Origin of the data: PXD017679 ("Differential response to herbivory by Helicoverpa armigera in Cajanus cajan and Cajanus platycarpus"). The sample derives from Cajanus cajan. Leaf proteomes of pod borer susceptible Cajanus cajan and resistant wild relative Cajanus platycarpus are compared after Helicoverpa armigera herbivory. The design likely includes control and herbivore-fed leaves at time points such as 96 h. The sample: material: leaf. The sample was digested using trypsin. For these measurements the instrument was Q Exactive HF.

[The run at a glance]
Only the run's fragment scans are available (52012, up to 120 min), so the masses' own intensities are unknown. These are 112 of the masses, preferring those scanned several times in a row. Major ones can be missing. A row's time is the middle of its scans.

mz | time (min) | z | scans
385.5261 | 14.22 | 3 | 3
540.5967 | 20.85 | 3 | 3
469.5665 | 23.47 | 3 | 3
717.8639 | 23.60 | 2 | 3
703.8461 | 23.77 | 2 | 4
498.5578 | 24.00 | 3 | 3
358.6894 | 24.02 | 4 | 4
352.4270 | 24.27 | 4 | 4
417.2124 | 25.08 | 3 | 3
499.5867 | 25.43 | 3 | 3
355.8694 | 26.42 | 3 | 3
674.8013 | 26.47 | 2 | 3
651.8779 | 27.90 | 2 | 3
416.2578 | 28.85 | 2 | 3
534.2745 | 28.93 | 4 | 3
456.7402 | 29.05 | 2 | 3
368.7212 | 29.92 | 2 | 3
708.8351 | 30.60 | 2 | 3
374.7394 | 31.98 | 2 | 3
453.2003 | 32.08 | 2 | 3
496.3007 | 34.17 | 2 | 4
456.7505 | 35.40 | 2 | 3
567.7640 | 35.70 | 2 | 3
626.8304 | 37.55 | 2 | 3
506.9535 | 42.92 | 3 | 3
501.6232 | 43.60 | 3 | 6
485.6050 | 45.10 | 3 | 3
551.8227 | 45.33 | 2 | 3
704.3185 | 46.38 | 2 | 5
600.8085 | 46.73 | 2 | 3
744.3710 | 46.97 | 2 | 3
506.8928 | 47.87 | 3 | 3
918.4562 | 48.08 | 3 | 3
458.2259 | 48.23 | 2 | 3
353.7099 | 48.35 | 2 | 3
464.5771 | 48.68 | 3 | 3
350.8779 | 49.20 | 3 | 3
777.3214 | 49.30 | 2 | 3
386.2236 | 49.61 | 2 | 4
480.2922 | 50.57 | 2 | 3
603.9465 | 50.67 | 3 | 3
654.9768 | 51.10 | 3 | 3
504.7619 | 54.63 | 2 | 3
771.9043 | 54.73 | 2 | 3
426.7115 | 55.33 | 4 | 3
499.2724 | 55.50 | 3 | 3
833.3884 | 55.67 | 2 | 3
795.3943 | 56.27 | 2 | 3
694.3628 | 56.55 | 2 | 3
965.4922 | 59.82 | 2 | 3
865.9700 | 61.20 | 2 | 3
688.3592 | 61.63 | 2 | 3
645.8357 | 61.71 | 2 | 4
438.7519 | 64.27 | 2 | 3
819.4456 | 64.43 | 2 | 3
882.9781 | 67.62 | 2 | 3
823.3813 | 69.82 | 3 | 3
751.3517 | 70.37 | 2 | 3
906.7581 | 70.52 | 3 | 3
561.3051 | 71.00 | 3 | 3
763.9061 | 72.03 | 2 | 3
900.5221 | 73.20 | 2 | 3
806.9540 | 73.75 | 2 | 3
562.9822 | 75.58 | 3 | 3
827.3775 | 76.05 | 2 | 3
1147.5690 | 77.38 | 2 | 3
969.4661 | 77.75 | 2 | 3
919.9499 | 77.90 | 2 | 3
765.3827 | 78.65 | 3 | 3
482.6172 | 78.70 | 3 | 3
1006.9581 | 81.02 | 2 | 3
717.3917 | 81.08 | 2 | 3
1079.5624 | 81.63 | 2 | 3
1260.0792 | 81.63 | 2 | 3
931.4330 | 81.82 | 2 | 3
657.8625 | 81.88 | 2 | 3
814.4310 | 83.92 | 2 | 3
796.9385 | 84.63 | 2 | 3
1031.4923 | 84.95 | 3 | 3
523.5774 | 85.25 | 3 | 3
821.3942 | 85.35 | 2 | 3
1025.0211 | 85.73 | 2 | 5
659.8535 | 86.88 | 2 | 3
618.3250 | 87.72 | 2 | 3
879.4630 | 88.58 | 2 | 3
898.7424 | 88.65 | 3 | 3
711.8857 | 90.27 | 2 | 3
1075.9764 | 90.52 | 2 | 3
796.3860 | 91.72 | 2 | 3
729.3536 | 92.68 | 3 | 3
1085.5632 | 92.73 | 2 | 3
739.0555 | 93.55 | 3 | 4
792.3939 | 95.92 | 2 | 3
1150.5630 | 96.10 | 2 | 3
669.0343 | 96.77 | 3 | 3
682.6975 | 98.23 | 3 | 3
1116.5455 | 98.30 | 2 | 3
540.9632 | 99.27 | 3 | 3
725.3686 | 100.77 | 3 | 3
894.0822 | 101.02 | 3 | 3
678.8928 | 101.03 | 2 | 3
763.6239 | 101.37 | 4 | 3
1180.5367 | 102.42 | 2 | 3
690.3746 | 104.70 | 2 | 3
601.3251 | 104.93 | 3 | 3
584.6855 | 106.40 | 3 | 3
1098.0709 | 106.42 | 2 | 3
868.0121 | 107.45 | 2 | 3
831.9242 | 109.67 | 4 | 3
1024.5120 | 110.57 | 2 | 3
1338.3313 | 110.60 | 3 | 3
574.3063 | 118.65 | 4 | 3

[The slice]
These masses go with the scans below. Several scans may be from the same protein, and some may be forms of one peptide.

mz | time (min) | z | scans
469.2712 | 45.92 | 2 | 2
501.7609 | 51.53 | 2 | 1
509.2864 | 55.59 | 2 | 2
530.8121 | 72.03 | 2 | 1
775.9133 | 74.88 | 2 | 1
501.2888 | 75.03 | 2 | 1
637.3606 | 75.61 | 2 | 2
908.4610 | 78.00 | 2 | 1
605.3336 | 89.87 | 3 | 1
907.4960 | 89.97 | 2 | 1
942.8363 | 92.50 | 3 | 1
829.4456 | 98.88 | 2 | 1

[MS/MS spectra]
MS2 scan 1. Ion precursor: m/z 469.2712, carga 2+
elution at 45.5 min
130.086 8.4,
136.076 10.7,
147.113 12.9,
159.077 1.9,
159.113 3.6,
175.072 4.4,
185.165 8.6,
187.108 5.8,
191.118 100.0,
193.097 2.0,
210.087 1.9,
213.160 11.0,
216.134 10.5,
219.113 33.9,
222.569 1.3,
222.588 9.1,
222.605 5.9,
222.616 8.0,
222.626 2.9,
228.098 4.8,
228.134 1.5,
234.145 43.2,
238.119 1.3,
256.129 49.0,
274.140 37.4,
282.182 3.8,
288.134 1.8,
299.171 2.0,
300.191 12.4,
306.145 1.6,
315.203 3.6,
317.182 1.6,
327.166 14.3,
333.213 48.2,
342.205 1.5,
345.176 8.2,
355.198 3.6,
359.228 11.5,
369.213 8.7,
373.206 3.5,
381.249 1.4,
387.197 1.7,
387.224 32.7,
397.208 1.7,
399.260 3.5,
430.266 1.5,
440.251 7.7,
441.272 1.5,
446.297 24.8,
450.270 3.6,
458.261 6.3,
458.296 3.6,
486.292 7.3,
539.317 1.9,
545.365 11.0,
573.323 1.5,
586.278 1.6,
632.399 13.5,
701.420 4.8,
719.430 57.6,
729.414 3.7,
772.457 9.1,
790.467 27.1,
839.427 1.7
Peak labels: [(147.113, "y1+ +K"), (234.145, "y2+ +S"), (333.213, "y3+ +V"), (446.297, "y4+ +I"), (545.365, "y5+ +V"), (632.399, "y6+ +S"), (719.430, "y7+ +S"), (790.467, "y8+ +A"), (219.113, "b2+ +FA"), (306.145, "b3+ +S"), (130.086, "y1-NH3+"), (216.134, "y2-H2O+"), (315.203, "y3-H2O+"), (701.420, "y7-H2O+"), (772.457, "y8-H2O+"), (387.224, "y8-NH3++"), (288.134, "b3-H2O+"), (191.118, "a2+"), (159.077, "int. AS"), (159.113, "int. SV-CO"), (175.072, "int. SS"), (185.165, "int. VI-CO"), (187.108, "int. SV"), (213.160, "int. VI"), (256.129, "int. SSV-H2O"), (274.140, "int. SSV"), (282.182, "int. SVI-H2O"), (300.191, "int. SVI"), (345.176, "int. ASSV"), (399.260, "int. SVIV")]
Shortlist:
1) FASSVIVSK, probability 99%
From: glycerophosphodiester phosphodiesterase (KK1_014947, A0A151SXR3)

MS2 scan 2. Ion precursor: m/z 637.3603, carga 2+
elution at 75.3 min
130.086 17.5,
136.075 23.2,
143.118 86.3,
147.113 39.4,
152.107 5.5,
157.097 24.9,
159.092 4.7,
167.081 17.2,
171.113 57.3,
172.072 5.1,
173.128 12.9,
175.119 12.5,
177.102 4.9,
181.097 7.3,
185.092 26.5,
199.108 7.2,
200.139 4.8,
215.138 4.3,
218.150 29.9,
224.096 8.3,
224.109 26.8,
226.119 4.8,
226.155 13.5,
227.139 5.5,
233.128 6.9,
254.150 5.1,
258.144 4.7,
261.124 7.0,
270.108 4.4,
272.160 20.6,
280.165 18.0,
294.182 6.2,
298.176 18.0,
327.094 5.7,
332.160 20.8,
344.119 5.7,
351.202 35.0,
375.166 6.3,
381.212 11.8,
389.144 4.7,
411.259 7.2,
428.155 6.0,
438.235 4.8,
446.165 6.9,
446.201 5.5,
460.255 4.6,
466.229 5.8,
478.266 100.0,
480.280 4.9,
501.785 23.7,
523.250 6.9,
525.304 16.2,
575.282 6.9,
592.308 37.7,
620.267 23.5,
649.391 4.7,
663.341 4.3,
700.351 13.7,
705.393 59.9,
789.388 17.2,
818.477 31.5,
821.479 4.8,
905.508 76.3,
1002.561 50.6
Peak labels: [(147.113, "y1+ +K"), (218.150, "y2+ +A"), (381.212, "y3+ +Y"), (478.266, "y4+ +P"), (592.308, "y5+ +N"), (705.393, "y6+ +L"), (818.477, "y7+ +I"), (905.508, "y8+ +S"), (1002.561, "y9+ +P"), (501.785, "y9++"), (171.113, "b2+ +GL"), (272.160, "b3+ +T"), (130.086, "y1-NH3+"), (200.139, "y2-H2O+"), (460.255, "y4-H2O+"), (575.282, "y5-NH3+"), (254.150, "b3-H2O+"), (351.202, "b4-H2O+"), (438.235, "b5-H2O+"), (143.118, "a2+"), (157.097, "int. PS-CO"), (167.081, "int. PS-H2O"), (181.097, "int. TP-H2O"), (185.092, "int. PS"), (199.108, "int. TP"), (215.138, "int. LT"), (233.128, "int. PY-CO"), (261.124, "int. PY"), (280.165, "int. PSI-H2O"), (298.176, "int. PSI"), (332.160, "int. PYA"), (375.166, "int. NPY"), (411.259, "int. PSIL"), (446.201, "int. NPYA"), (525.304, "int. PSILN"), (136.075, "imm. Y")]
Shortlist:
1) GLTPSILNPYAK, probability 99%
From: glycerophosphodiester phosphodiesterase (KK1_014947, A0A151SXR3)

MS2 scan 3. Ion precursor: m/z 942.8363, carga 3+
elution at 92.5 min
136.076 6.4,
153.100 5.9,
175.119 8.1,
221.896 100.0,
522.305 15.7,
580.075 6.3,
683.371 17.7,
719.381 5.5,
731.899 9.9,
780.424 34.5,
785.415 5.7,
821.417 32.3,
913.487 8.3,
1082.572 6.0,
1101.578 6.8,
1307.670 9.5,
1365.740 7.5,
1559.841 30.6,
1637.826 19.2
Peak labels: no ion series assigned
Shortlist: no confident match

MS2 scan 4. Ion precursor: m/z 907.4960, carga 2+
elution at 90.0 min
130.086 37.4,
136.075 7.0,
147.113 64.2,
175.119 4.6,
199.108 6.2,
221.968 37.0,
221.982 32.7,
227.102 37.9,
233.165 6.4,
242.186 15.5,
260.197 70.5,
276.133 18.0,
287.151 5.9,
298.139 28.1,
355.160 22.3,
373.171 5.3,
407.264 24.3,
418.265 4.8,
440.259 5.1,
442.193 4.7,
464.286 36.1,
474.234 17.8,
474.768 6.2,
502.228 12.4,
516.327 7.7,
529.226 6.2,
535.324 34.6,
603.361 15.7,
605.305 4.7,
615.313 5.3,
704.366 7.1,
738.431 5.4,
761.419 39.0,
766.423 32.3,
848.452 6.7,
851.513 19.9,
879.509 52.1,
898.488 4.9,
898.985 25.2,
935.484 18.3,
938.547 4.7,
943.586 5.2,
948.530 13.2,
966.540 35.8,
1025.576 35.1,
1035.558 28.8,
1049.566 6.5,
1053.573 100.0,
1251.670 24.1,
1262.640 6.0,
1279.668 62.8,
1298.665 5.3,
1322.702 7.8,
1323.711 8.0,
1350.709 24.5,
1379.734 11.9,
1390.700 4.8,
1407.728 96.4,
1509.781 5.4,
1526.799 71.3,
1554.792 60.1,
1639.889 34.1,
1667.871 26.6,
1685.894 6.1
Peak labels: [(147.113, "y1+ +K"), (260.197, "y2+ +L"), (407.264, "y3+ +F"), (464.286, "y4+ +G"), (535.324, "y5+ +A"), (761.419, "y7+ +PE"), (848.452, "y8+ +S"), (935.484, "y9+ +S"), (1298.665, "y12+ +SYI"), (516.327, "b4+"), (603.361, "b5+ +S"), (766.423, "b6+ +Y"), (879.509, "b7+ +I"), (966.540, "b8+ +S"), (1053.573, "b9+ +S"), (1279.668, "b11+ +PE"), (1350.709, "b12+ +A"), (1407.728, "b13+ +G"), (704.366, "b13++"), (1554.792, "b14+ +F"), (1667.871, "b15+ +L"), (130.086, "y1-NH3+"), (242.186, "y2-H2O+"), (1526.799, "y14-H2O+"), (948.530, "b8-H2O+"), (474.768, "b8-H2O++"), (1035.558, "b9-H2O+"), (1262.640, "b11-NH3+"), (1390.700, "b13-NH3+"), (738.431, "a6+"), (851.513, "a7+"), (938.547, "a8+"), (1025.576, "a9+"), (1251.670, "a11+"), (1322.702, "a12+"), (1379.734, "a13+"), (1639.889, "a15+"), (898.488, "precursor-H2O++"), (898.985, "precursor-NH3++"), (199.108, "int. PE-CO"), (227.102, "int. PE"), (276.133, "int. AGF"), (298.139, "int. PEA"), (355.160, "int. PEAG"), (502.228, "int. PEAGF"), (615.313, "int. PEAGFL"), (136.075, "imm. Y"), (1323.711, "a12+ iso1")]
Shortlist:
1) RLVFSYISSPEAGFLK, probability 99%
From: glycerophosphodiester phosphodiesterase (KK1_014947, A0A151SXR3)

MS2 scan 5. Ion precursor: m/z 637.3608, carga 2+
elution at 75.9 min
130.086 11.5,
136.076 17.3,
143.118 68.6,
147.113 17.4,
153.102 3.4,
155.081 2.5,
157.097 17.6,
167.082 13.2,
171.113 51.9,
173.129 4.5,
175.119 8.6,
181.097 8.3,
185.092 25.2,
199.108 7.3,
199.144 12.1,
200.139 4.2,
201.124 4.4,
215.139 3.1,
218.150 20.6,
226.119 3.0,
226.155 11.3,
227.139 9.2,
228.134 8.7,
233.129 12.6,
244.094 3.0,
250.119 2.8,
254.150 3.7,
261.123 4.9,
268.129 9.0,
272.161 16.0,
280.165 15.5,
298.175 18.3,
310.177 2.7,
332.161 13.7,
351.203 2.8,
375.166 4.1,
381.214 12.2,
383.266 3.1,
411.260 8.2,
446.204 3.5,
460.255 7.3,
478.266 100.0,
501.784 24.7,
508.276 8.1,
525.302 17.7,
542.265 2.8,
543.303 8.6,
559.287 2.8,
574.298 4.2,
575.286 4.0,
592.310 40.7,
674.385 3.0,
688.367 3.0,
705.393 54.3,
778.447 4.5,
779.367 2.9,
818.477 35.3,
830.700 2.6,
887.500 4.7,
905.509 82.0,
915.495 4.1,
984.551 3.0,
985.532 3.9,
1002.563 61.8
Same precursor as scan 2. The peaks in common include that scan's y3+, y4+, y5+, y6+, y7+, y8+, y9+ and y9++.
Peak labels: [(147.113, "y1+ +K"), (218.150, "y2+ +A"), (381.214, "y3+ +Y"), (478.266, "y4+ +P"), (592.310, "y5+ +N"), (705.393, "y6+ +L"), (818.477, "y7+ +I"), (905.509, "y8+ +S"), (1002.563, "y9+ +P"), (501.784, "y9++"), (171.113, "b2+ +GL"), (272.161, "b3+ +T"), (130.086, "y1-NH3+"), (200.139, "y2-H2O+"), (201.124, "y2-NH3+"), (460.255, "y4-H2O+"), (575.286, "y5-NH3+"), (688.367, "y6-NH3+"), (887.500, "y8-H2O+"), (984.551, "y9-H2O+"), (985.532, "y9-NH3+"), (543.303, "y10-H2O++"), (153.102, "b2-H2O+"), (254.150, "b3-H2O+"), (351.203, "b4-H2O+"), (778.447, "b8-H2O+"), (143.118, "a2+"), (157.097, "int. PS-CO"), (167.082, "int. PS-H2O"), (181.097, "int. TP-H2O"), (185.092, "int. PS"), (199.108, "int. TP"), (215.139, "int. LT"), (228.134, "int. LN"), (233.129, "int. PY-CO"), (261.123, "int. PY"), (280.165, "int. PSI-H2O"), (298.175, "int. PSI"), (332.161, "int. PYA"), (375.166, "int. NPY"), (411.260, "int. PSIL"), (446.204, "int. NPYA"), (525.302, "int. PSILN"), (136.076, "imm. Y")]
Shortlist:
1) GLTPSILNPYAK, probability 99%
From: glycerophosphodiester phosphodiesterase (KK1_014947, A0A151SXR3)

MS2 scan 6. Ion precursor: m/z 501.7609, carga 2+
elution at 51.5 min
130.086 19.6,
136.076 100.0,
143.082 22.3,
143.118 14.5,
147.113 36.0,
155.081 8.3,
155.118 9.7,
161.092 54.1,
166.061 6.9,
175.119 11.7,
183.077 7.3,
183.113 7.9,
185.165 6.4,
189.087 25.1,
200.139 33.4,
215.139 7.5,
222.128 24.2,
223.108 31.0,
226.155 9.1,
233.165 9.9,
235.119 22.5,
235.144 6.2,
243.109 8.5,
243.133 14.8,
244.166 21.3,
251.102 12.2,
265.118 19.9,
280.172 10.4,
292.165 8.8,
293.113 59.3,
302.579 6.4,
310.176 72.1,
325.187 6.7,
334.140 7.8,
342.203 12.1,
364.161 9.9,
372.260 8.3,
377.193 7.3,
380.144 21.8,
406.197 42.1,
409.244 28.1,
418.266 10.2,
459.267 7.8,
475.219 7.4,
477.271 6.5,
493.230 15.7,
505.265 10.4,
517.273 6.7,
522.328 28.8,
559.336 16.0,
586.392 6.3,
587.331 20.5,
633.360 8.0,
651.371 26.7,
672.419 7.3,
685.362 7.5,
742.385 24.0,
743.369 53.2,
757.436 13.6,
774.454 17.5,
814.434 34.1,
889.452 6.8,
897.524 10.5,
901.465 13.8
Peak labels: [(147.113, "y1+ +K"), (310.176, "y2+ +Y"), (409.244, "y3+ +V"), (522.328, "y4+ +L"), (651.371, "y5+ +E"), (814.434, "y6+ +Y"), (901.465, "y7+ +S"), (189.087, "b2+ +TS"), (130.086, "y1-NH3+"), (292.165, "y2-H2O+"), (633.360, "y5-H2O+"), (334.140, "b3-H2O+"), (161.092, "a2+"), (342.203, "int. ELV"), (380.144, "int. SYE"), (406.197, "int. YEL"), (493.230, "int. SYEL"), (505.265, "int. YELV"), (136.076, "imm. Y")]
Shortlist:
1) TSYELVYK, probability 99%
From: glycerophosphodiester phosphodiesterase (KK1_014947, A0A151SXR3)
Probable second peptide in the scan: LFGPEVANR (2+), giving y1+ 175.119, y4+ 459.267, y6+ 685.362, y7+ 742.385, y8+ 889.452

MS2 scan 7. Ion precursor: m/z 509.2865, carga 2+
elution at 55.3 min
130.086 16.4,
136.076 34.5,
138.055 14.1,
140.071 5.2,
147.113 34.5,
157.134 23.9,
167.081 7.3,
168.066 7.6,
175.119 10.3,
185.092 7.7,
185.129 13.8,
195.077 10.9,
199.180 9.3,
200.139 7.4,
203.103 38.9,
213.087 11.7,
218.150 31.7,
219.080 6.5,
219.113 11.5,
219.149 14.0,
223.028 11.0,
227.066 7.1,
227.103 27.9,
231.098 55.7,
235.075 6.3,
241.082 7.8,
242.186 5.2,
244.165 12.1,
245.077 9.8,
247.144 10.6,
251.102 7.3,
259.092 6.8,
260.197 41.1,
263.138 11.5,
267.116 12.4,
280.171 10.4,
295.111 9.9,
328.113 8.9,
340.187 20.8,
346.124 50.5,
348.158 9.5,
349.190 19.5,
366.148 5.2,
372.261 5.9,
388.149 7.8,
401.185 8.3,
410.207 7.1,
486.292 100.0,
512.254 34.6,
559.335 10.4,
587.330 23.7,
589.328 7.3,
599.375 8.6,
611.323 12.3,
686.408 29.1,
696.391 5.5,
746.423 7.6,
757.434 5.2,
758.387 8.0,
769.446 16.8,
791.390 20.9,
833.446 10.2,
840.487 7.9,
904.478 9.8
Peak labels: [(147.113, "y1+ +K"), (260.197, "y2+ +I"), (486.292, "y4+ +PE"), (599.375, "y5+ +I"), (686.408, "y6+ +S"), (833.446, "y7+ +M[Oxidation]"), (904.478, "y8+ +A"), (185.129, "b2+ +LA"), (130.086, "y1-NH3+"), (242.186, "y2-H2O+"), (769.446, "y7-CH4SO+"), (840.487, "y8-CH4SO+"), (401.185, "b4-H2O+"), (611.323, "b6-H2O+"), (157.134, "a2+"), (340.187, "int. IPE"), (348.158, "int. M[Oxidation]SI")]
Shortlist:
1) LAM[Oxidation]SIPEIK, probability 99%
From: glycerophosphodiester phosphodiesterase (KK1_014947, A0A151SXR3)

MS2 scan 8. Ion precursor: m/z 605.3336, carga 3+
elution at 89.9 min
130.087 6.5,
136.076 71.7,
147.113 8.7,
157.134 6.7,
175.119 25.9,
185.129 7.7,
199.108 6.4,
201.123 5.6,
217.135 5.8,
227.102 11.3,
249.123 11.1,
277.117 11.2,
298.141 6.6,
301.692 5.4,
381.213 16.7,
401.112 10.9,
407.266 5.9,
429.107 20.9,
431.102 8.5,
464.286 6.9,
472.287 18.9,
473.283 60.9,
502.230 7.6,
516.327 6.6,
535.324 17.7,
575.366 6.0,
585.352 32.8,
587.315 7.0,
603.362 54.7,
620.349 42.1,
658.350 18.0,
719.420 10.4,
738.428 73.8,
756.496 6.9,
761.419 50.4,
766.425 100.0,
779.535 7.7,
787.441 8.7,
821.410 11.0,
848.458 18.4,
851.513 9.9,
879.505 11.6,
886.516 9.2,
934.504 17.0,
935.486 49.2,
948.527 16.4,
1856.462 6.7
Same neutral mass as scan 4, at another charge and at about the same time. Recurring here: that scan's b7+, y1+, y3+, y4+, y5+, y7+, y8+ and y9+.
Peak labels: [(147.113, "y1+ +K"), (407.266, "y3+ +FL"), (464.286, "y4+ +G"), (535.324, "y5+ +A"), (761.419, "y7+ +PE"), (381.213, "y7++"), (848.458, "y8+ +S"), (935.486, "y9+ +S"), (516.327, "b4+"), (603.362, "b5+ +S"), (766.425, "b6+ +Y"), (879.505, "b7+ +I"), (130.087, "y1-NH3+"), (585.352, "b5-H2O+"), (948.527, "b8-H2O+"), (575.366, "a5+"), (738.428, "a6+"), (851.513, "a7+"), (199.108, "int. PE-CO"), (201.123, "int. IS"), (227.102, "int. PE"), (298.141, "int. PEA"), (502.230, "int. PEAGF"), (136.076, "imm. Y")]
Shortlist:
1) RLVFSYISSPEAGFLK, probability 99%
From: glycerophosphodiester phosphodiesterase (KK1_014947, A0A151SXR3)

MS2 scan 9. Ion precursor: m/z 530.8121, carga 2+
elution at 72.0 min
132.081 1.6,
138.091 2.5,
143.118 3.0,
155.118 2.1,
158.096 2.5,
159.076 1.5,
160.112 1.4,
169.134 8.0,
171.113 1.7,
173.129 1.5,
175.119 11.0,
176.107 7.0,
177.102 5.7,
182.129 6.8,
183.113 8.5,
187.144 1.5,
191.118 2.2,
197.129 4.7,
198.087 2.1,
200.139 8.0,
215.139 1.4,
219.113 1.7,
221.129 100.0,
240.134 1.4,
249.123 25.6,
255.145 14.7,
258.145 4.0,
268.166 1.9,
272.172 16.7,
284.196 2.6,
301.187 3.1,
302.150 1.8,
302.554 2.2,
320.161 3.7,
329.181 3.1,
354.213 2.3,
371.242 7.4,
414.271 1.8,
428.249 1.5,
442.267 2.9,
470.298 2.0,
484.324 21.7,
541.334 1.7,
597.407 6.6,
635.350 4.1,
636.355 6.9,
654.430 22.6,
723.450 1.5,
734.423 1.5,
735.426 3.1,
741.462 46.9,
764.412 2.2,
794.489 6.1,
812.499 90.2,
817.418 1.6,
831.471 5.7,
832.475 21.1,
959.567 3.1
Peak labels: [(175.119, "y1+ +R"), (272.172, "y2+ +P"), (371.242, "y3+ +V"), (484.324, "y4+ +L"), (597.407, "y5+ +I"), (654.430, "y6+ +G"), (741.462, "y7+ +S"), (812.499, "y8+ +A"), (959.567, "y9+ +F"), (249.123, "b2+ +TF"), (320.161, "b3+ +A"), (255.145, "y2-NH3+"), (354.213, "y3-NH3+"), (723.450, "y7-H2O+"), (794.489, "y8-H2O+"), (302.150, "b3-H2O+"), (221.129, "a2+"), (143.118, "int. GI-CO"), (159.076, "int. AS"), (169.134, "int. VP-CO"), (171.113, "int. GI"), (191.118, "int. FA-CO"), (197.129, "int. VP"), (219.113, "int. FA"), (240.134, "int. SGI-H2O"), (258.145, "int. SGI"), (284.196, "int. GIL"), (329.181, "int. ASGI")]
Shortlist:
1) TFASGILVPR, probability 99%
From: glycerophosphodiester phosphodiesterase (KK1_014947, A0A151SXR3)

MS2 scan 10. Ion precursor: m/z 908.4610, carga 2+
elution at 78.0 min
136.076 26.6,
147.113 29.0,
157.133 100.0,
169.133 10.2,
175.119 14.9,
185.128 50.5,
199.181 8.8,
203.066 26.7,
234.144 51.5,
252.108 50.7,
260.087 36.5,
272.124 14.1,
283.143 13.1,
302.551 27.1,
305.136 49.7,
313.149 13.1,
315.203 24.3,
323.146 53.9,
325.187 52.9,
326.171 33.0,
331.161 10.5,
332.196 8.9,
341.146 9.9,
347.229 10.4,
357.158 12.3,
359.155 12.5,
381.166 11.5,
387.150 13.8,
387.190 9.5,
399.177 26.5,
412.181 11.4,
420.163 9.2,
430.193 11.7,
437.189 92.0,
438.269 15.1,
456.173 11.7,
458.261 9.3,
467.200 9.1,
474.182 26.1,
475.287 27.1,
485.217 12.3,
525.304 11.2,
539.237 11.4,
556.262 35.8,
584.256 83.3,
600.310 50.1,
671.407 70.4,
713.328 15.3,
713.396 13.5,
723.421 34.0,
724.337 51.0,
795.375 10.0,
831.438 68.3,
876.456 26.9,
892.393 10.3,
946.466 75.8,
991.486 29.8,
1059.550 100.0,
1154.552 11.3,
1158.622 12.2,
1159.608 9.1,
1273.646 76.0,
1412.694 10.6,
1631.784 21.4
Peak labels: [(147.113, "y1+ +K"), (234.144, "y2+ +S"), (347.229, "y3+ +I"), (475.287, "y4+ +Q"), (671.407, "y6+ +PV"), (831.438, "y7+ +C[Carbamidomethyl]"), (946.466, "y8+ +D"), (1059.550, "y9+ +L"), (1158.622, "y10+ +V"), (1273.646, "y11+ +D"), (1631.784, "y15+"), (185.128, "b2+ +AI"), (387.190, "b4+ +SD"), (458.261, "y4-NH3+"), (157.133, "a2+"), (260.087, "int. SDG"), (272.124, "int. DGV"), (325.187, "int. PVQ"), (357.158, "int. C[Carbamidomethyl]PV"), (359.155, "int. SDGV"), (387.150, "int. DGVD"), (438.269, "int. PVQI"), (485.217, "int. C[Carbamidomethyl]PVQ"), (525.304, "int. PVQIS")]
Shortlist:
1) AISDGVDVLDC[Carbamidomethyl]PVQISK, probability 99%
From: glycerophosphodiester phosphodiesterase (KK1_014947, A0A151SXR3)

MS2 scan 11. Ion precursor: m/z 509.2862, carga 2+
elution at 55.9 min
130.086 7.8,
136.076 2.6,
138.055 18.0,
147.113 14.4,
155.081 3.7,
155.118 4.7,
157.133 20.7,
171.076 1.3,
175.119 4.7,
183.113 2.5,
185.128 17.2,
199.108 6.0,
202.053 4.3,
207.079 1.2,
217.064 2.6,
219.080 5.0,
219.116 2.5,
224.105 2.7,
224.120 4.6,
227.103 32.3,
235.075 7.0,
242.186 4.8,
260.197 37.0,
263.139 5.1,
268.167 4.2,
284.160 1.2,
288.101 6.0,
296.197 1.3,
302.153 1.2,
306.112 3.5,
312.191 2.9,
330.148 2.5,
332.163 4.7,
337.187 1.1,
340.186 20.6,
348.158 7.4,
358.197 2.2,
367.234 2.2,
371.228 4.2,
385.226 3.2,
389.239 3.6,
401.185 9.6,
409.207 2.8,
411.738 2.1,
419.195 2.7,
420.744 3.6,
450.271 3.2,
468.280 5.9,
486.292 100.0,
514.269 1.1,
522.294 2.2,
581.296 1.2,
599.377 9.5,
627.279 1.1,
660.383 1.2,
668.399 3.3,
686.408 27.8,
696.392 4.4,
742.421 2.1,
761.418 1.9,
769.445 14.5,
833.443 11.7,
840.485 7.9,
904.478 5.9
The same precursor as scan 7. The peaks in common include that scan's b2+, y1+, y2+, y4+, y5+, y6+, y7+ and y8+.
Peak labels: [(147.113, "y1+ +K"), (260.197, "y2+ +I"), (389.239, "y3+ +E"), (486.292, "y4+ +P"), (599.377, "y5+ +I"), (686.408, "y6+ +S"), (833.443, "y7+ +M[Oxidation]"), (904.478, "y8+ +A"), (185.128, "b2+ +LA"), (332.163, "b3+ +M[Oxidation]"), (419.195, "b4+ +S"), (130.086, "y1-NH3+"), (242.186, "y2-H2O+"), (371.228, "y3-H2O+"), (468.280, "y4-H2O+"), (668.399, "y6-H2O+"), (769.445, "y7-CH4SO+"), (840.485, "y8-CH4SO+"), (268.167, "b3-CH4SO+"), (401.185, "b4-H2O+"), (514.269, "b5-H2O+"), (157.133, "a2+"), (199.108, "int. PE-CO"), (207.079, "int. M[Oxidation]S-CO"), (217.064, "int. M[Oxidation]S-H2O"), (219.080, "int. AM[Oxidation]"), (227.103, "int. PE"), (235.075, "int. M[Oxidation]S"), (288.101, "int. AM[Oxidation]S-H2O"), (306.112, "int. AM[Oxidation]S"), (330.148, "int. M[Oxidation]SI-H2O"), (340.186, "int. IPE"), (348.158, "int. M[Oxidation]SI")]
Shortlist:
1) LAM[Oxidation]SIPEIK, probability 99%
From: glycerophosphodiester phosphodiesterase (KK1_014947, A0A151SXR3)

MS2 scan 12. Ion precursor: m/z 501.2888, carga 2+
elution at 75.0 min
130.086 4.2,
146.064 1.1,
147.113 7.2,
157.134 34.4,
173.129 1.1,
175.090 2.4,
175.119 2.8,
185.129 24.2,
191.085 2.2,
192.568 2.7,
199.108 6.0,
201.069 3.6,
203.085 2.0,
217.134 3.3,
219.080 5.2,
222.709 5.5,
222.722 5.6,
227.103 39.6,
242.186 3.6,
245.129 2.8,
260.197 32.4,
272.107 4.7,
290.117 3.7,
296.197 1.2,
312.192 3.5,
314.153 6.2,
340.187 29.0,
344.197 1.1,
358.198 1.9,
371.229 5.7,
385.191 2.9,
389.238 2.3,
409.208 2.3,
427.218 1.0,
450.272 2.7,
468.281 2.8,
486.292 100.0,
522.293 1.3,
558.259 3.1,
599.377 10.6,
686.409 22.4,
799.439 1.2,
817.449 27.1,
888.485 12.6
Compared with scan 11, the neutral mass is about 15.99 Da lighter. Recurring here: scan 11's b2+, y1+, y2+, y3+, y4+, y5+ and y6+. Shifted by that mass: scan 11's y7+ to 817.449, y8+ to 888.485.
Peak labels: [(147.113, "y1+ +K"), (260.197, "y2+ +I"), (389.238, "y3+ +E"), (486.292, "y4+ +P"), (599.377, "y5+ +I"), (686.409, "y6+ +S"), (817.449, "y7+ +M"), (888.485, "y8+ +A"), (185.129, "b2+ +LA"), (130.086, "y1-NH3+"), (242.186, "y2-H2O+"), (371.229, "y3-H2O+"), (468.281, "y4-H2O+"), (799.439, "y7-H2O+"), (385.191, "b4-H2O+"), (157.134, "a2+"), (175.090, "int. AM-CO"), (191.085, "int. MS-CO"), (199.108, "int. PE-CO"), (201.069, "int. MS-H2O"), (203.085, "int. AM"), (219.080, "int. MS"), (227.103, "int. PE"), (272.107, "int. AMS-H2O"), (290.117, "int. AMS"), (340.187, "int. IPE"), (427.218, "int. SIPE")]
Shortlist:
1) LAMSIPEIK, probability 99%
From: glycerophosphodiester phosphodiesterase (KK1_014947, A0A151SXR3)

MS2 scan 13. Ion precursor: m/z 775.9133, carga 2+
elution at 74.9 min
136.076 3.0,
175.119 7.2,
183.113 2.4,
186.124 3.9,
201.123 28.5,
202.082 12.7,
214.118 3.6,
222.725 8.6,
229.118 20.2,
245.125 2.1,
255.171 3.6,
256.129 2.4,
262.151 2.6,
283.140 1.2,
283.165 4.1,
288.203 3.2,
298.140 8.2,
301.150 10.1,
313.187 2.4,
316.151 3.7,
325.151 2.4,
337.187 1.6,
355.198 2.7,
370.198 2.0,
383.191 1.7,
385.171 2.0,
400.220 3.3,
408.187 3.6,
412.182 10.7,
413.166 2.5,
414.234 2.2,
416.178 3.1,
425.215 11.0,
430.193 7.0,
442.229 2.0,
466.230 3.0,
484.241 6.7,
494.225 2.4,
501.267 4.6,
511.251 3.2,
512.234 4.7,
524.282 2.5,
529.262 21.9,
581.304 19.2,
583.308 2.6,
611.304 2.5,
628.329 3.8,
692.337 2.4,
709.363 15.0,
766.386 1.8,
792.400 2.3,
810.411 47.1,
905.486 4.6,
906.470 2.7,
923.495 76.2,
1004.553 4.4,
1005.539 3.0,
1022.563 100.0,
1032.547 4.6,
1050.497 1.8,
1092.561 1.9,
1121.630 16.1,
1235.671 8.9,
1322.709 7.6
Peak labels: [(175.119, "y1+ +R"), (262.151, "y2+ +S"), (425.215, "y3+ +Y"), (524.282, "y4+ +V"), (581.304, "y5+ +G"), (709.363, "y6+ +Q"), (810.411, "y7+ +T"), (923.495, "y8+ +L"), (1022.563, "y9+ +V"), (1121.630, "y10+ +V"), (1235.671, "y11+ +N"), (1322.709, "y12+ +S"), (229.118, "b2+ +DL"), (316.151, "b3+ +S"), (430.193, "b4+ +N"), (529.262, "b5+ +V"), (628.329, "b6+ +V"), (245.125, "y2-NH3+"), (408.187, "y3-NH3+"), (692.337, "y6-NH3+"), (792.400, "y7-H2O+"), (905.486, "y8-H2O+"), (906.470, "y8-NH3+"), (1004.553, "y9-H2O+"), (1005.539, "y9-NH3+"), (298.140, "b3-H2O+"), (412.182, "b4-H2O+"), (413.166, "b4-NH3+"), (511.251, "b5-H2O+"), (512.234, "b5-NH3+"), (611.304, "b6-NH3+"), (201.123, "a2+"), (501.267, "a5+"), (186.124, "int. NV-CO"), (202.082, "int. SN"), (214.118, "int. NV"), (283.140, "int. SNV-H2O"), (301.150, "int. SNV"), (313.187, "int. NVV"), (400.220, "int. SNVV"), (414.234, "int. LSNV"), (136.076, "imm. Y")]
Shortlist:
1) DLSNVVLTQGVYSR, probability 99%
From: glycerophosphodiester phosphodiesterase (KK1_014947, A0A151SXR3)

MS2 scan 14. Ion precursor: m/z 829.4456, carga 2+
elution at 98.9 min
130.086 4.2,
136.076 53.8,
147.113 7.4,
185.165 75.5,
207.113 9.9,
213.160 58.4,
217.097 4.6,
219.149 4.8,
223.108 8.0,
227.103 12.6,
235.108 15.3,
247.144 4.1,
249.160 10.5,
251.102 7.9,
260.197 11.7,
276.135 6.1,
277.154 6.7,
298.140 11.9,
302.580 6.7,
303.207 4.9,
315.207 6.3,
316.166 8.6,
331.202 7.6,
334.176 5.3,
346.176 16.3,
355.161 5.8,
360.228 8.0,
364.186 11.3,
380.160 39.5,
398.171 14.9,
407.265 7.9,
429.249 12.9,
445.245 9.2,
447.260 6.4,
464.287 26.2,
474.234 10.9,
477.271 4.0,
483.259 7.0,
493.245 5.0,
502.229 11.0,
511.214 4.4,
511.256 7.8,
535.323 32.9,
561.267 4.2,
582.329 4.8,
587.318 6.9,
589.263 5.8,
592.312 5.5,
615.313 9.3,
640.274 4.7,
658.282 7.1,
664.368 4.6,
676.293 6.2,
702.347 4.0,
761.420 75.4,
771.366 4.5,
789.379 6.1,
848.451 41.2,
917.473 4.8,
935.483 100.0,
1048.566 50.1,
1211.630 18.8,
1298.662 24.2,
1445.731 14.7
Relative to scan 4, this peptide measures about 156.10 Da lighter. Recurring here: that scan's y2+, y3+, y4+, y5+, y7+, y8+, y9+ and y12+. Moved by the same mass: that scan's b4+ to 360.228 (b3+ here), b5+ to 447.260 (b4+ here).
Peak labels: [(147.113, "y1+ +K"), (260.197, "y2+ +L"), (407.265, "y3+ +F"), (464.287, "y4+ +G"), (535.323, "y5+ +A"), (664.368, "y6+ +E"), (761.420, "y7+ +P"), (848.451, "y8+ +S"), (935.483, "y9+ +S"), (1048.566, "y10+ +I"), (1211.630, "y11+ +Y"), (1298.662, "y12+ +S"), (1445.731, "y13+ +F"), (213.160, "b2+ +LV"), (360.228, "b3+ +F"), (447.260, "b4+ +S"), (130.086, "y1-NH3+"), (917.473, "y9-H2O+"), (429.249, "b4-H2O+"), (592.312, "b5-H2O+"), (185.165, "a2+"), (207.113, "int. FS-CO"), (217.097, "int. FS-H2O"), (219.149, "int. VF-CO"), (223.108, "int. SY-CO"), (227.103, "int. PE"), (235.108, "int. FS"), (247.144, "int. VF"), (249.160, "int. YI-CO"), (251.102, "int. SY"), (276.135, "int. AGF"), (277.154, "int. YI"), (298.140, "int. PEA"), (316.166, "int. VFS-H2O"), (334.176, "int. VFS"), (346.176, "int. SYI-H2O"), (355.161, "int. PEAG"), (364.186, "int. SYI"), (380.160, "int. FSY-H2O"), (398.171, "int. FSY"), (502.229, "int. PEAGF"), (511.256, "int. FSYI"), (615.313, "int. PEAGFL"), (136.076, "imm. Y")]
Shortlist:
1) LVFSYISSPEAGFLK, probability 99%
From: glycerophosphodiester phosphodiesterase (KK1_014947, A0A151SXR3)

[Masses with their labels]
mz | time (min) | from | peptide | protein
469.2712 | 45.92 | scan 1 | FASSVIVSK | glycerophosphodiester phosphodiesterase (A0A151SXR3)
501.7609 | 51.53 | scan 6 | TSYELVYK | glycerophosphodiester phosphodiesterase (A0A151SXR3)
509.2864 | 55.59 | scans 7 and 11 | LAM[Oxidation]SIPEIK | glycerophosphodiester phosphodiesterase (A0A151SXR3)
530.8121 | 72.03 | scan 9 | TFASGILVPR | glycerophosphodiester phosphodiesterase (A0A151SXR3)
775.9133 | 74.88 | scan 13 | DLSNVVLTQGVYSR | glycerophosphodiester phosphodiesterase (A0A151SXR3)
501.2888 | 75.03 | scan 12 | LAMSIPEIK | glycerophosphodiester phosphodiesterase (A0A151SXR3)
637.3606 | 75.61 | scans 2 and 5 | GLTPSILNPYAK | glycerophosphodiester phosphodiesterase (A0A151SXR3)
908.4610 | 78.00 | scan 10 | AISDGVDVLDC[Carbamidomethyl]PVQISK | glycerophosphodiester phosphodiesterase (A0A151SXR3)
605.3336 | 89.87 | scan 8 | RLVFSYISSPEAGFLK | glycerophosphodiester phosphodiesterase (A0A151SXR3)
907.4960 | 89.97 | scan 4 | RLVFSYISSPEAGFLK | glycerophosphodiester phosphodiesterase (A0A151SXR3)
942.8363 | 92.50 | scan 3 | unknown | -
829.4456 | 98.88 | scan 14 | LVFSYISSPEAGFLK | glycerophosphodiester phosphodiesterase (A0A151SXR3)

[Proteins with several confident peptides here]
- Scans 1, 2, 4, 5, 6, 7, 8, 9, 10, 11, 12, 13 and 14: 9 peptides of glycerophosphodiester phosphodiesterase (KK1_014947, A0A151SXR3). These scans cover residues 132-145, 199-214, 257-266, 383-399, 425-433, 450-461, 550-557 and 576-584 of its 760 residues.